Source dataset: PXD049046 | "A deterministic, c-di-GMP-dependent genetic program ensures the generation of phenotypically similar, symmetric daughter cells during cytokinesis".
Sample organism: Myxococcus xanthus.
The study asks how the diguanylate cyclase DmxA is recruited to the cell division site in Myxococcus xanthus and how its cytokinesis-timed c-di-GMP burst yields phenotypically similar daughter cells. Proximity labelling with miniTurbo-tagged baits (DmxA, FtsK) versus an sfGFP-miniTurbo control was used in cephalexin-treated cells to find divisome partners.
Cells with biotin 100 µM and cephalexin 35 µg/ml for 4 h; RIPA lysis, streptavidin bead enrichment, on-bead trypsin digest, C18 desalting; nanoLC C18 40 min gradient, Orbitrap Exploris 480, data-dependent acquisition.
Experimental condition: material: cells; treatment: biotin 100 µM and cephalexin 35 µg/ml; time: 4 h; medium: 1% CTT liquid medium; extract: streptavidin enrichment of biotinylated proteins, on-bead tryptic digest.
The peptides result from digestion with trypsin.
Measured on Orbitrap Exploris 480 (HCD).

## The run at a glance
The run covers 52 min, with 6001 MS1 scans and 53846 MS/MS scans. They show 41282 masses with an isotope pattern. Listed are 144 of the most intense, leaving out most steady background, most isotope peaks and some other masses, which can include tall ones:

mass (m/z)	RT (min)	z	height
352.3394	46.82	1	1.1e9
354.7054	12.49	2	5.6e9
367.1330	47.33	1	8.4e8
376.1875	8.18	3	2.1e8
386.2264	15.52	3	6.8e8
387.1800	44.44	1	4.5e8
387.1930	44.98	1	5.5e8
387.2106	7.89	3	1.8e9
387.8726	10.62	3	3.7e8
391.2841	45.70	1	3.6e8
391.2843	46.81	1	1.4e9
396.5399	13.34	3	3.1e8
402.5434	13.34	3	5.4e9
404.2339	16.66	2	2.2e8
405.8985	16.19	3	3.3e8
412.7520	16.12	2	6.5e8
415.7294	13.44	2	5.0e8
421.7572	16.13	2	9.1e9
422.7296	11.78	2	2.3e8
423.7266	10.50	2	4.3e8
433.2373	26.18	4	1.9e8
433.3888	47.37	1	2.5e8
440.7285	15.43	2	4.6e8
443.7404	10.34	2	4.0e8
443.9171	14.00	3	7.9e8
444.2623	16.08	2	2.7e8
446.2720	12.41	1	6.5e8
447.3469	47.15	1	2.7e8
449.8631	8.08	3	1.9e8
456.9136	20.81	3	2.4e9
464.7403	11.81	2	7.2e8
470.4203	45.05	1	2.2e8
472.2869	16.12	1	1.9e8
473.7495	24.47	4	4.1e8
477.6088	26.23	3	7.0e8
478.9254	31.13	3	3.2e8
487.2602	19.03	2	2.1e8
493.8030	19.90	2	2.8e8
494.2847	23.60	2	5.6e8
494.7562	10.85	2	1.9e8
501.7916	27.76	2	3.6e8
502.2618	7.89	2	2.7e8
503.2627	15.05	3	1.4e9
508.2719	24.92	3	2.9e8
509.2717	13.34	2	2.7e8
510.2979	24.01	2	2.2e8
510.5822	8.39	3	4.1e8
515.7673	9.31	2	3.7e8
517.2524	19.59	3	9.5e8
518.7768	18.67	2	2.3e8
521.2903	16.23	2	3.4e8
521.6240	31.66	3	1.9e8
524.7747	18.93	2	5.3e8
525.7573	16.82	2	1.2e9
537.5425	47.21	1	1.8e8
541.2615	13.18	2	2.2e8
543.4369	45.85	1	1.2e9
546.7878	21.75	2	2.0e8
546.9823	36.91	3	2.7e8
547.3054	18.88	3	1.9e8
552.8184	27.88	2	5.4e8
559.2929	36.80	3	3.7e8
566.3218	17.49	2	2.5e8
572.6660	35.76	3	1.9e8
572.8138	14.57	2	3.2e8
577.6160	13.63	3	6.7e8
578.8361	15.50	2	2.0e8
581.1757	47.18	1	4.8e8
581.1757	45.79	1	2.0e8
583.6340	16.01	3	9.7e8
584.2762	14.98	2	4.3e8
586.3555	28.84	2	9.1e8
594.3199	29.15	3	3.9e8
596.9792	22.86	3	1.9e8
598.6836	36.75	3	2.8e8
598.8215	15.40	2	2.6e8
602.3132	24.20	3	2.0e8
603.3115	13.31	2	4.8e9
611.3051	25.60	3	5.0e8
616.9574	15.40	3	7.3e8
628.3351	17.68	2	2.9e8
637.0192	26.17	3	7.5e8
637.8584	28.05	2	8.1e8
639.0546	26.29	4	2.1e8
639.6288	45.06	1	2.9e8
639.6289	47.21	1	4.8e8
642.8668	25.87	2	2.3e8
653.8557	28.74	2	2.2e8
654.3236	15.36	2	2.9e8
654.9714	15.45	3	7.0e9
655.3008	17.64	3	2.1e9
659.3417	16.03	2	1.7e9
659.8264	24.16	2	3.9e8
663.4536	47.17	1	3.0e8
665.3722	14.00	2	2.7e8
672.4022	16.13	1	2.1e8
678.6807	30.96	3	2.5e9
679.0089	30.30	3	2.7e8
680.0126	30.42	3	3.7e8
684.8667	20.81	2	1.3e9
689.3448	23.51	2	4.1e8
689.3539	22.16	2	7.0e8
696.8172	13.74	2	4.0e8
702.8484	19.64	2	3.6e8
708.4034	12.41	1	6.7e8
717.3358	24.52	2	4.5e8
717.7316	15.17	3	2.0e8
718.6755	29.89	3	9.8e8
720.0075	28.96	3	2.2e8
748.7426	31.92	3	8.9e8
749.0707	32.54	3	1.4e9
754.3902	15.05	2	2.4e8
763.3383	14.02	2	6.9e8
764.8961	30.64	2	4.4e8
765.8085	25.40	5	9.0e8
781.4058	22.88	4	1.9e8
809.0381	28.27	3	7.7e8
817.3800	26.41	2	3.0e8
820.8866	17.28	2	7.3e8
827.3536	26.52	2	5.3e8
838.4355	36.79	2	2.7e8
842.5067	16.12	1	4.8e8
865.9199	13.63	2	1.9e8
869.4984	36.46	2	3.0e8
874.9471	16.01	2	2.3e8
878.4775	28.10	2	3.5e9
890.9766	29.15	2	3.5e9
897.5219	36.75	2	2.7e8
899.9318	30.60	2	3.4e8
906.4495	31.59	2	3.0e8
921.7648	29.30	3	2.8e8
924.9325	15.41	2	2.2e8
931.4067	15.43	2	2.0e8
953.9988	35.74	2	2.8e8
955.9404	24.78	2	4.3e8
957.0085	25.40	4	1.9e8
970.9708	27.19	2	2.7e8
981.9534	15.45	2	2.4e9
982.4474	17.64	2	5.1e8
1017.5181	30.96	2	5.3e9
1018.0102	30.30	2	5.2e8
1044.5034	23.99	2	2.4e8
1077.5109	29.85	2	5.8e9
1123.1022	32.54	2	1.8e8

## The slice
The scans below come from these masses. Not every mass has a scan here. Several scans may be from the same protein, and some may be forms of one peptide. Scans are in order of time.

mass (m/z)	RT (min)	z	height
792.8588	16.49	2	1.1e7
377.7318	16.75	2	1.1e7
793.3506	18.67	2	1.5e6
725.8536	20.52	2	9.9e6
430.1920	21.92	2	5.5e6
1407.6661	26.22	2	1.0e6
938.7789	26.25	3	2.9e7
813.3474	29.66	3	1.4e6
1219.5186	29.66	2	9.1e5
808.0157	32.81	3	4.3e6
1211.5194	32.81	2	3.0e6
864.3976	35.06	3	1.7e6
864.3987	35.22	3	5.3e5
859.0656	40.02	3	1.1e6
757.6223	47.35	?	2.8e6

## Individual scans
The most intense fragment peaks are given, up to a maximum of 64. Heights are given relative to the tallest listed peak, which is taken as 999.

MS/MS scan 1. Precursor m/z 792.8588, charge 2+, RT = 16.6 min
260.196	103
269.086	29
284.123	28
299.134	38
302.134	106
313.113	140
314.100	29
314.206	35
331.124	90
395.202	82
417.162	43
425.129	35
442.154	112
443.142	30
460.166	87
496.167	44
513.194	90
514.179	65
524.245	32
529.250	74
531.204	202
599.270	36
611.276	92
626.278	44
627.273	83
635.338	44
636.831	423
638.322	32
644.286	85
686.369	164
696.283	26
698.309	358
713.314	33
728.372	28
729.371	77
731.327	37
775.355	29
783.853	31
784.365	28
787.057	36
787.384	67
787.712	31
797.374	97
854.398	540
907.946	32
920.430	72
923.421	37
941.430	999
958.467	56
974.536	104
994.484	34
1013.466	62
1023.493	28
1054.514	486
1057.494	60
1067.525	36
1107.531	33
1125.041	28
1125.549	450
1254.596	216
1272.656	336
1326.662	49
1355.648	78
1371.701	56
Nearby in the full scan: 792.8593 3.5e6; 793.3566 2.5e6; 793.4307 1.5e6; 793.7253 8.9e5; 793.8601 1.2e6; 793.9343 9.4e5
Best match: NDTEALSGVSSEYGR 0.99
Protein: Phosphomethylpyrimidine synthase (thiC, Q1D4L3)
Ion assignments:
- 395.202: y3
- 524.245: y4
- 611.276: y5
- 698.309: y6
- 797.374: y7
- 854.398: y8
- 941.430: y9
- 1054.514: y10
- 1125.549: y11
- 1254.596: y12
- 1355.648: y13
- 331.124: b3
- 460.166: b4
- 531.204: b5
- 644.286: b6
- 923.421: y9-H2O
- 1107.531: y11-H2O
- 313.113: b3-H2O
- 314.100: b3-NH3
- 442.154: b4-H2O
- 443.142: b4-NH3
- 513.194: b5-H2O
- 514.179: b5-NH3
- 626.278: b6-H2O
- 713.314: b7-H2O
- 783.853: p-H2O++
- 284.123: internal-TEA-H2O
- 302.134: internal-TEA
- 417.162: internal-DTEA
Likely co-fragmented peptide: TIVPSNPNKPYDIK [z=2] - y2 260.196, b3 314.206, y5 635.338, y11 1272.656, b12 1326.662

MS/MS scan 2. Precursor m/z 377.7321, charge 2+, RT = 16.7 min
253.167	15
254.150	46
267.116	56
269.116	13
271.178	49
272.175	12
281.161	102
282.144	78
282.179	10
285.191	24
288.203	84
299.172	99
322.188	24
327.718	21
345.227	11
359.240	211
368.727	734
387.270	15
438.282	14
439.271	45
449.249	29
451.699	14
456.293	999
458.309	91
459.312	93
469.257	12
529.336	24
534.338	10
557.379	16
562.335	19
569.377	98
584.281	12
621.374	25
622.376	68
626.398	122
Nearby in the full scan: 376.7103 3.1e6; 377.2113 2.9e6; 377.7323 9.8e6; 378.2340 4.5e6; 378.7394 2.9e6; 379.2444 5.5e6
Best match: QGLPALR 0.98
Protein: Phosphomethylpyrimidine synthase (thiC, Q1D4L3)
Ion assignments:
- 288.203: y2
- 359.240: y3
- 456.293: y4
- 569.377: y5
- 285.191: y5++
- 626.398: y6
- 299.172: b3
- 438.282: y4-H2O
- 439.271: y4-NH3
- 281.161: b3-H2O
- 282.144: b3-NH3
- 449.249: b5-H2O
- 562.335: b6-H2O
- 271.178: a3
- 368.727: p-H2O++
- 282.179: internal-LPA

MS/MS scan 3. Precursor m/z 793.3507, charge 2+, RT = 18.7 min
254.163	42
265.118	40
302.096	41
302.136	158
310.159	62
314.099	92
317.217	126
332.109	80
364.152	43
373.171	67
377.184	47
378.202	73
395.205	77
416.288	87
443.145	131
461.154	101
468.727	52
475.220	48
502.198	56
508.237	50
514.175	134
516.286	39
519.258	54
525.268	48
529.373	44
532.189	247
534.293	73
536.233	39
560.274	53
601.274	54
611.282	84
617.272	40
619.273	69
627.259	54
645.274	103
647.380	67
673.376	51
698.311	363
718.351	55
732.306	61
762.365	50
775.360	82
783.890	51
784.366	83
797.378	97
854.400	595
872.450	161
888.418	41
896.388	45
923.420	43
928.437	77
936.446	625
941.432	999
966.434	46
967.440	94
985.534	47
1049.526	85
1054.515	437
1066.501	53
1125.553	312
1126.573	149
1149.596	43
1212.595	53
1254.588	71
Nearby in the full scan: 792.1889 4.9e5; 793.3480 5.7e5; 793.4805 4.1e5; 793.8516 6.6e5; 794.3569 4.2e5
Compared with scan 1, this peptide measures about 0.98 Da heavier. The peaks in common include that scan's y5, y6, y7, y8, y9, y10, y11 and y12. Shifted by that mass: scan 1's b3 to 332.109, b4 to 461.154, b5 to 532.189, b6 to 645.274.
Best match: N(deam)DTEALSGVSSEYGR 0.98
Protein: Phosphomethylpyrimidine synthase (thiC, Q1D4L3)
Ion assignments:
- 395.205: y3
- 611.282: y5
- 698.311: y6
- 797.378: y7
- 854.400: y8
- 941.432: y9
- 1054.515: y10
- 1125.553: y11
- 1254.588: y12
- 332.109: b3
- 461.154: b4
- 532.189: b5
- 645.274: b6
- 732.306: b7
- 923.420: y9-H2O
- 314.099: b3-H2O
- 443.145: b4-H2O
- 514.175: b5-H2O
- 627.259: b6-H2O
- 302.136: internal-TEA

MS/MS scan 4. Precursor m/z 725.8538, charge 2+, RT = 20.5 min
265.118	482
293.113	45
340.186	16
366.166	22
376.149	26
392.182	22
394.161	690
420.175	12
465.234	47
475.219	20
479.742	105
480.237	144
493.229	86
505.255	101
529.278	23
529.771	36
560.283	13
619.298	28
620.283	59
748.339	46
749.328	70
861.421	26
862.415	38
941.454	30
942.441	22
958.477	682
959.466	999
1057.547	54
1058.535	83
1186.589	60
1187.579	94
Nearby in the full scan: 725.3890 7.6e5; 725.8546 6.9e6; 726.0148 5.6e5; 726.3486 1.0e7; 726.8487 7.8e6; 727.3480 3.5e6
Best match: TYEVPIENGC(cam)IR 0.99
Protein: Citrate synthase (HNV28_02075, A0A7Y4IEF4)
Ion assignments:
- 505.255: y4
- 619.298: y5
- 748.339: y6
- 861.421: y7
- 958.477: y8
- 479.742: y8++
- 1057.547: y9
- 529.278: y9++
- 1186.589: y10
- 265.118: b2
- 394.161: b3
- 493.229: b4
- 941.454: y8-NH3
- 376.149: b3-H2O
- 475.219: b4-H2O
- 366.166: a3
- 465.234: a4
- 293.113: internal-YE
- 340.186: internal-PIE
- 392.182: internal-YEV

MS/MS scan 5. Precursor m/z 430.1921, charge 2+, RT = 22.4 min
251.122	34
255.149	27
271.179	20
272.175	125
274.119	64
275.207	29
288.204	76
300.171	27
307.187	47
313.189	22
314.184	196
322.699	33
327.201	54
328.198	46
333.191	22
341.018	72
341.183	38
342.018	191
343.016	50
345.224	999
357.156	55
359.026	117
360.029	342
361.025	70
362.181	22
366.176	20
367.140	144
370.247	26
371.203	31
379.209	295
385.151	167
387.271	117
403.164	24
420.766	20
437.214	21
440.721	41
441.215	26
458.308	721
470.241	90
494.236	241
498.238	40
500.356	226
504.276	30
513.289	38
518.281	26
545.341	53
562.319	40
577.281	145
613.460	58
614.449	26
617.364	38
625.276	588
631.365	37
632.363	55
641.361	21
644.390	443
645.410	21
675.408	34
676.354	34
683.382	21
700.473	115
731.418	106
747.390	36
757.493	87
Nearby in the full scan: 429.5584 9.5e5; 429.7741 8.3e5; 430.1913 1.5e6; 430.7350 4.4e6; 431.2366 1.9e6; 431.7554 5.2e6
Best match: SFMDGFR 0.90
Protein: Citrate synthase (HNV28_02075, A0A7Y4IEF4)
Ion assignments:
- 379.209: y3
- 494.236: y4
- 625.276: y5
- 362.181: y3-NH3

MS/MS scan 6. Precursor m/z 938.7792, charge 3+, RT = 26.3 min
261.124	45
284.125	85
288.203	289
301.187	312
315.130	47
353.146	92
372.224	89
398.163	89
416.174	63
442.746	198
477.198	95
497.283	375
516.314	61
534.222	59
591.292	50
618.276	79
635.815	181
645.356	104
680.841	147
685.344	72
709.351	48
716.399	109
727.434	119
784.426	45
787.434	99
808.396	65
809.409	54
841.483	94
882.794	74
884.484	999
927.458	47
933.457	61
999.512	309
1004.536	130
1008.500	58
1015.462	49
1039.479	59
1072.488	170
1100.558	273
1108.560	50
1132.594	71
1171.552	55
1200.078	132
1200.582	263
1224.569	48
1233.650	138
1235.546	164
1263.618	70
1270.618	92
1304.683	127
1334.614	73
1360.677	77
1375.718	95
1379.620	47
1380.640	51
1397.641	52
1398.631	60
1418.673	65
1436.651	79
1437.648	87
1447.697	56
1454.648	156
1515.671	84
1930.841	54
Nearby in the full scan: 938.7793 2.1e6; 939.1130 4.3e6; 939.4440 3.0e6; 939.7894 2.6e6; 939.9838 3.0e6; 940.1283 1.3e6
Best match: ETANPPVHVYDSSGPYTDPAAELDLR 0.99
Protein: Phosphomethylpyrimidine synthase (thiC, Q1D4L3)
Ion assignments:
- 288.203: y2
- 516.314: y4
- 645.356: y5
- 716.399: y6
- 787.434: y7
- 884.484: y8
- 442.746: y8++
- 999.512: y9
- 1100.558: y10
- 1263.618: y11
- 1360.677: y12
- 680.841: y12++
- 1200.078: y22++
- 416.174: b4
- 709.351: b7
- 1397.641: b13
- 1454.648: b14
- 1930.841: b18
- 284.125: b3-H2O
- 398.163: b4-H2O
- 1379.620: b13-H2O
- 1436.651: b14-H2O
- 261.124: internal-PY
- 477.198: internal-PYTD
- 1200.582: y22++ iso1
- 1437.648: b14-H2O iso1
Likely co-fragmented peptide: VIQTDNLEASQAVLVYGQM(ox)NEPPGAR [z=3] - y5 497.283, y9 1015.462, y10 1072.488, y11 1235.546, y12 1334.614, y13 1447.697

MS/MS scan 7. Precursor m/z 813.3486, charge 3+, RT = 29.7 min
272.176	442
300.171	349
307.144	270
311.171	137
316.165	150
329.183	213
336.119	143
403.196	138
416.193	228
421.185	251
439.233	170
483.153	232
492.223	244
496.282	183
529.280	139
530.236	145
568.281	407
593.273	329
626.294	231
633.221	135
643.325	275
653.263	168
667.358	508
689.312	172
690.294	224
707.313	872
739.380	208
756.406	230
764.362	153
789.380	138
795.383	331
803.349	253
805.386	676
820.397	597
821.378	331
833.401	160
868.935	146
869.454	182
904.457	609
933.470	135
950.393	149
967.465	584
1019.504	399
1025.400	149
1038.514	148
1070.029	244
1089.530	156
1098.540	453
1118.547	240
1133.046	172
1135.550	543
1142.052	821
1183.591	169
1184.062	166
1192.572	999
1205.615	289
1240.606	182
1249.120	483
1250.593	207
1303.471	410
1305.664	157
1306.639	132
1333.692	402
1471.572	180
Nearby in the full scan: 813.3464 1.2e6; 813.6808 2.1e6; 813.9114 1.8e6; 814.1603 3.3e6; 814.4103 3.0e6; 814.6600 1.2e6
Best match: TGDDDFGLM(ox)GYDPAFLNTANC(cam)K 0.99
Protein: Citrate synthase (HNV28_02075, A0A7Y4IEF4)
Ion assignments:
- 307.144: y2
- 421.185: y3
- 492.223: y4
- 593.273: y5
- 707.313: y6
- 820.397: y7
- 967.465: y8
- 1038.514: y9
- 1135.550: y10
- 568.281: y10++
- 1250.593: y11
- 1025.400: b10
- 1303.471: b12
- 1471.572: b14
- 689.312: y6-H2O
- 690.294: y6-NH3
- 1118.547: y10-NH3
- 633.221: b6-H2O
- 311.171: internal-LNT-H2O
- 316.165: internal-PAF
- 329.183: internal-LNT
- 336.119: internal-GYD
- 483.153: internal-M(ox)GYD

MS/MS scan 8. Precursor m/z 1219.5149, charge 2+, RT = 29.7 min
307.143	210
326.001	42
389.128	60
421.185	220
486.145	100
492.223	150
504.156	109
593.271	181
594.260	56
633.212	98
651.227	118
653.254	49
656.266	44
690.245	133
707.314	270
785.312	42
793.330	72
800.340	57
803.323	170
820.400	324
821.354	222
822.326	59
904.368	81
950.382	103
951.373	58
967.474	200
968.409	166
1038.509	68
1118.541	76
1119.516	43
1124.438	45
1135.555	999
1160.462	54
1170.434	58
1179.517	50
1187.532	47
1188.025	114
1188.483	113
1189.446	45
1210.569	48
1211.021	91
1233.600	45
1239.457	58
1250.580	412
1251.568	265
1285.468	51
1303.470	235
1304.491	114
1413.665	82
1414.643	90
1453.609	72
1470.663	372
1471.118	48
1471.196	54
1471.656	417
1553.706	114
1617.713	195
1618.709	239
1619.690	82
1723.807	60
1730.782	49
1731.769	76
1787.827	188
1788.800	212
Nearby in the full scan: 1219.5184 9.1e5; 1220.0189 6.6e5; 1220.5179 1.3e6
The same neutral mass as scan 7, in a different charge state and at about the same time. Recurring here: scan 7's y4, y5, y6, y7, y8, y9, y10 and y11.
Best match: TGDDDFGLM(ox)GYDPAFLNTANC(cam)K 0.99
Protein: Citrate synthase (HNV28_02075, A0A7Y4IEF4)
Ion assignments:
- 307.143: y2
- 421.185: y3
- 492.223: y4
- 593.271: y5
- 707.314: y6
- 820.400: y7
- 967.474: y8
- 1038.509: y9
- 1135.555: y10
- 1250.580: y11
- 1413.665: y12
- 1470.663: y13
- 1617.713: y14
- 1730.782: y15
- 1787.827: y16
- 389.128: b4
- 504.156: b5
- 651.227: b6
- 1303.470: b12
- 1118.541: y10-NH3
- 1553.706: y14-CH4SO
- 800.340: y14-H2O++
- 1723.807: y16-CH4SO
- 1160.462: y21-NH3++
- 486.145: b5-H2O
- 633.212: b6-H2O
- 690.245: b7-H2O
- 803.323: b8-H2O
- 904.368: b9-CH4SO
- 1170.434: b11-H2O
- 1285.468: b12-H2O
- 1211.021: p-NH3++
- 1471.656: y13 iso1
- 1618.709: y14 iso1

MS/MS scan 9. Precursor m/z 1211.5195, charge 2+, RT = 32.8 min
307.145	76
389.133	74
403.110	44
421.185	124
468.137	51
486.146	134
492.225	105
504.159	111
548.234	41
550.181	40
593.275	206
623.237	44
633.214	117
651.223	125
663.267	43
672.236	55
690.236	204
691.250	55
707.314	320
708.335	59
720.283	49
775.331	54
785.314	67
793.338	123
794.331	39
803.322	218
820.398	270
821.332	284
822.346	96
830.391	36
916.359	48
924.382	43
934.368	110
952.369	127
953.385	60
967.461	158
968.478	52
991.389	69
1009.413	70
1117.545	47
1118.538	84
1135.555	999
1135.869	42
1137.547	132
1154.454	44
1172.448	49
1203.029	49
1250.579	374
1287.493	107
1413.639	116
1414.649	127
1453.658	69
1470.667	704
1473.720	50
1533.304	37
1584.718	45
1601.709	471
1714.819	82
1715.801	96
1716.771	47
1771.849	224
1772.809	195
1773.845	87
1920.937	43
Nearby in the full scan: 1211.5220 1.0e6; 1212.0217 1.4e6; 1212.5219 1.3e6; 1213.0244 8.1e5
Against scan 8, the neutral mass is about 15.99 Da lighter. The peaks in common include scan 8's y5, y6, y7, y8, y10, y11, y12 and y13. Moved by the same mass: that scan's b12 to 1287.493, y14 to 1601.709, y15 to 1714.819, y16 to 1771.849.
Best match: TGDDDFGLMGYDPAFLNTANC(cam)K 0.99
Protein: Citrate synthase (HNV28_02075, A0A7Y4IEF4)
Ion assignments:
- 307.145: y2
- 421.185: y3
- 492.225: y4
- 593.275: y5
- 707.314: y6
- 820.398: y7
- 967.461: y8
- 1135.555: y10
- 1250.579: y11
- 1413.639: y12
- 1470.667: y13
- 1601.709: y14
- 1714.819: y15
- 1771.849: y16
- 389.133: b4
- 504.159: b5
- 651.223: b6
- 821.332: b8
- 952.369: b9
- 1009.413: b10
- 1172.448: b11
- 1287.493: b12
- 1117.545: y10-H2O
- 1118.538: y10-NH3
- 1453.658: y13-NH3
- 486.146: b5-H2O
- 633.214: b6-H2O
- 690.236: b7-H2O
- 803.322: b8-H2O
- 934.368: b9-H2O
- 991.389: b10-H2O
- 1154.454: b11-H2O
- 793.338: a8
- 924.382: a9
- 1203.029: p-NH3++
- 403.110: internal-GDDD
- 1414.649: y12 iso1

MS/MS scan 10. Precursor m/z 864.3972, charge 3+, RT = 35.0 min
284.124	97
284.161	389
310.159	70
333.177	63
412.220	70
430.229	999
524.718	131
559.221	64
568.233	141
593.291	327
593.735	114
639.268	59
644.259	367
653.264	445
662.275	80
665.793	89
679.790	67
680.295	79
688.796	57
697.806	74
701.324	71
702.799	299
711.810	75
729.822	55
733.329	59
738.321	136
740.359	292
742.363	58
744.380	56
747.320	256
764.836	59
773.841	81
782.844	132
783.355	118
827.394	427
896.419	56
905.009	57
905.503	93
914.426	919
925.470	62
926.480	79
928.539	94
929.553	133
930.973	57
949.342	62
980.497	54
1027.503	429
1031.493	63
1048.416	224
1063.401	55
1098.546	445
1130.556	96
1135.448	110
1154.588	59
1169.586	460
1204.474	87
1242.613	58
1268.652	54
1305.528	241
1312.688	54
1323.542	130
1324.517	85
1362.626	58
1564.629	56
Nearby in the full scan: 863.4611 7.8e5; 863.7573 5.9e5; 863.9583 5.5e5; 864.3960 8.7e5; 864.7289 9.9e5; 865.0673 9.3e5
Best match: YDAHPM(ox)SMVSSTVAALSSFYPDAK 0.50 / YDAHPMSM(ox)VSSTVAALSSFYPDAK 0.50
Protein: Citrate synthase (HNV28_02075, A0A7Y4IEF4)
Ion assignments for the first candidate:
- 333.177: y3
- 430.229: y4
- 593.291: y5
- 740.359: y6
- 827.394: y7
- 914.426: y8
- 1027.503: y9
- 1098.546: y10
- 1169.586: y11
- 1268.652: y12
- 930.973: y18++
- 949.342: b8
- 1048.416: b9
- 524.718: b9++
- 1135.448: b10
- 568.233: b10++
- 1323.542: b12
- 662.275: b12++
- 711.810: b13++
- 747.320: b14++
- 782.844: b15++
- 412.220: y4-H2O
- 896.419: y8-H2O
- 559.221: b10-H2O++
- 1204.474: b11-H2O
- 1305.528: b12-H2O
- 653.264: b12-H2O++
- 702.799: b13-H2O++
- 738.321: b14-H2O++
- 773.841: b15-H2O++
- 284.124: internal-PDA

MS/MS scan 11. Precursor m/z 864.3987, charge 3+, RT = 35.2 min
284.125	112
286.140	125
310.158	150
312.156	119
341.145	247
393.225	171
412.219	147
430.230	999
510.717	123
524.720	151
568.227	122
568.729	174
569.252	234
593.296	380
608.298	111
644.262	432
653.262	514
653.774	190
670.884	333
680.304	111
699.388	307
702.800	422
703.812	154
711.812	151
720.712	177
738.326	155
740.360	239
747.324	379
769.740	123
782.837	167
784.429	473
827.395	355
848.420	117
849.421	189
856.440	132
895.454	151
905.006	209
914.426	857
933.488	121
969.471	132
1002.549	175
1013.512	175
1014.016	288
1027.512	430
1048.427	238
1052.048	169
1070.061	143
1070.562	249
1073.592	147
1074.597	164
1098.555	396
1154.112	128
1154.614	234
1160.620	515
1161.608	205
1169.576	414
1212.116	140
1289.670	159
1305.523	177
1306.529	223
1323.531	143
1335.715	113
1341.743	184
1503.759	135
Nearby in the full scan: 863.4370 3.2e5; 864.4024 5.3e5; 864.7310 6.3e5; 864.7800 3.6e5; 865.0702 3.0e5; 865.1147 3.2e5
Best match: YDAHPMSM(ox)VSSTVAALSSFYPDAK 0.60 / YDAHPM(ox)SMVSSTVAALSSFYPDAK 0.40
Protein: Citrate synthase (HNV28_02075, A0A7Y4IEF4)
Ion assignments for the first candidate:
- 430.230: y4
- 593.296: y5
- 740.360: y6
- 827.395: y7
- 914.426: y8
- 1027.512: y9
- 1098.555: y10
- 1169.576: y11
- 895.454: y17++
- 1048.427: b9
- 524.720: b9++
- 568.227: b10++
- 1323.531: b12
- 711.812: b13++
- 747.324: b14++
- 782.837: b15++
- 412.219: y4-H2O
- 1305.523: b12-H2O
- 653.262: b12-H2O++
- 702.800: b13-H2O++
- 738.326: b14-H2O++
- 284.125: internal-PDA
- 1306.529: b12-H2O iso1

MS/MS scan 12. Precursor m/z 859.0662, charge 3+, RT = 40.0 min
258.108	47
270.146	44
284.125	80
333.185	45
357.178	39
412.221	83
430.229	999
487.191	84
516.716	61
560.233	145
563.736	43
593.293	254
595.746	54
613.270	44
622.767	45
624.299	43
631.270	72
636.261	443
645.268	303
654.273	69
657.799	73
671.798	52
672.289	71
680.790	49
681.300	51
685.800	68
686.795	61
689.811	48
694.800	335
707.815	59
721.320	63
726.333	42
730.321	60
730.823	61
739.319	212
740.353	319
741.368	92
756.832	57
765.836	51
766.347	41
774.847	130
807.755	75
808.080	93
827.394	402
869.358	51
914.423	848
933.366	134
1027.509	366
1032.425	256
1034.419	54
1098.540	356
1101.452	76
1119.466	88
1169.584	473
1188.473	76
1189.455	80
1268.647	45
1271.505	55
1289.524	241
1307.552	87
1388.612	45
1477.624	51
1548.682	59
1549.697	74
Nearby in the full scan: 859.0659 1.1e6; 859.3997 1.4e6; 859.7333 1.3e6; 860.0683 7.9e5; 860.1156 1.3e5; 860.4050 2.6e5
Best match: YDAHPMSMVSSTVAALSSFYPDAK 0.99
Protein: Citrate synthase (HNV28_02075, A0A7Y4IEF4)
Ion assignments:
- 430.229: y4
- 593.293: y5
- 740.353: y6
- 827.394: y7
- 914.423: y8
- 1027.509: y9
- 1098.540: y10
- 1169.584: y11
- 1268.647: y12
- 487.191: b4
- 933.366: b8
- 1032.425: b9
- 516.716: b9++
- 1119.466: b10
- 560.233: b10++
- 1307.552: b12
- 654.273: b12++
- 739.319: b14++
- 1548.682: b15
- 774.847: b15++
- 412.221: y4-H2O
- 1101.452: b10-H2O
- 1188.473: b11-H2O
- 1289.524: b12-H2O
- 645.268: b12-H2O++
- 694.800: b13-H2O++
- 730.321: b14-H2O++
- 765.836: b15-H2O++
- 284.125: internal-PDA
- 730.823: b14-H2O++ iso1
- 1549.697: b15 iso1

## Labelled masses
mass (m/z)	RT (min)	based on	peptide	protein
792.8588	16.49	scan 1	NDTEALSGVSSEYGR	thiC
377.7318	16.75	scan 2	QGLPALR	thiC
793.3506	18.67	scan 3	N(deam)DTEALSGVSSEYGR	thiC
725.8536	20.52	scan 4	TYEVPIENGC(cam)IR	Citrate synthase (A0A7Y4IEF4)
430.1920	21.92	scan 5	SFMDGFR	Citrate synthase (A0A7Y4IEF4)
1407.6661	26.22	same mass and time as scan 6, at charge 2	ETANPPVHVYDSSGPYTDPAAELDLR	thiC
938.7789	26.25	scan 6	ETANPPVHVYDSSGPYTDPAAELDLR	thiC
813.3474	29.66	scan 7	TGDDDFGLM(ox)GYDPAFLNTANC(cam)K	Citrate synthase (A0A7Y4IEF4)
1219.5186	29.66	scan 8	TGDDDFGLM(ox)GYDPAFLNTANC(cam)K	Citrate synthase (A0A7Y4IEF4)
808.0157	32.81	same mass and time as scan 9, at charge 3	TGDDDFGLMGYDPAFLNTANC(cam)K	Citrate synthase (A0A7Y4IEF4)
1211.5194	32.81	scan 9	TGDDDFGLMGYDPAFLNTANC(cam)K	Citrate synthase (A0A7Y4IEF4)
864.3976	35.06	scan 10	YDAHPM(ox)SMVSSTVAALSSFYPDAK (site uncertain)	Citrate synthase (A0A7Y4IEF4)
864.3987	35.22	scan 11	YDAHPMSM(ox)VSSTVAALSSFYPDAK (site uncertain)	Citrate synthase (A0A7Y4IEF4)
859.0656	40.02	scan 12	YDAHPMSMVSSTVAALSSFYPDAK	Citrate synthase (A0A7Y4IEF4)
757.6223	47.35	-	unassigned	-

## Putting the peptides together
- Scans 1, 2, 3 and 6: 3 peptides of Phosphomethylpyrimidine synthase (thiC, Q1D4L3). These scans cover residues 61-93 and 101-115 of its 624 residues.
- Scans 4, 5, 7, 8, 9, 10, 11 and 12: 4 peptides of Citrate synthase (HNV28_02075, A0A7Y4IEF4). These scans cover residues 16-27, 36-57 and 123-153 of its 433 residues.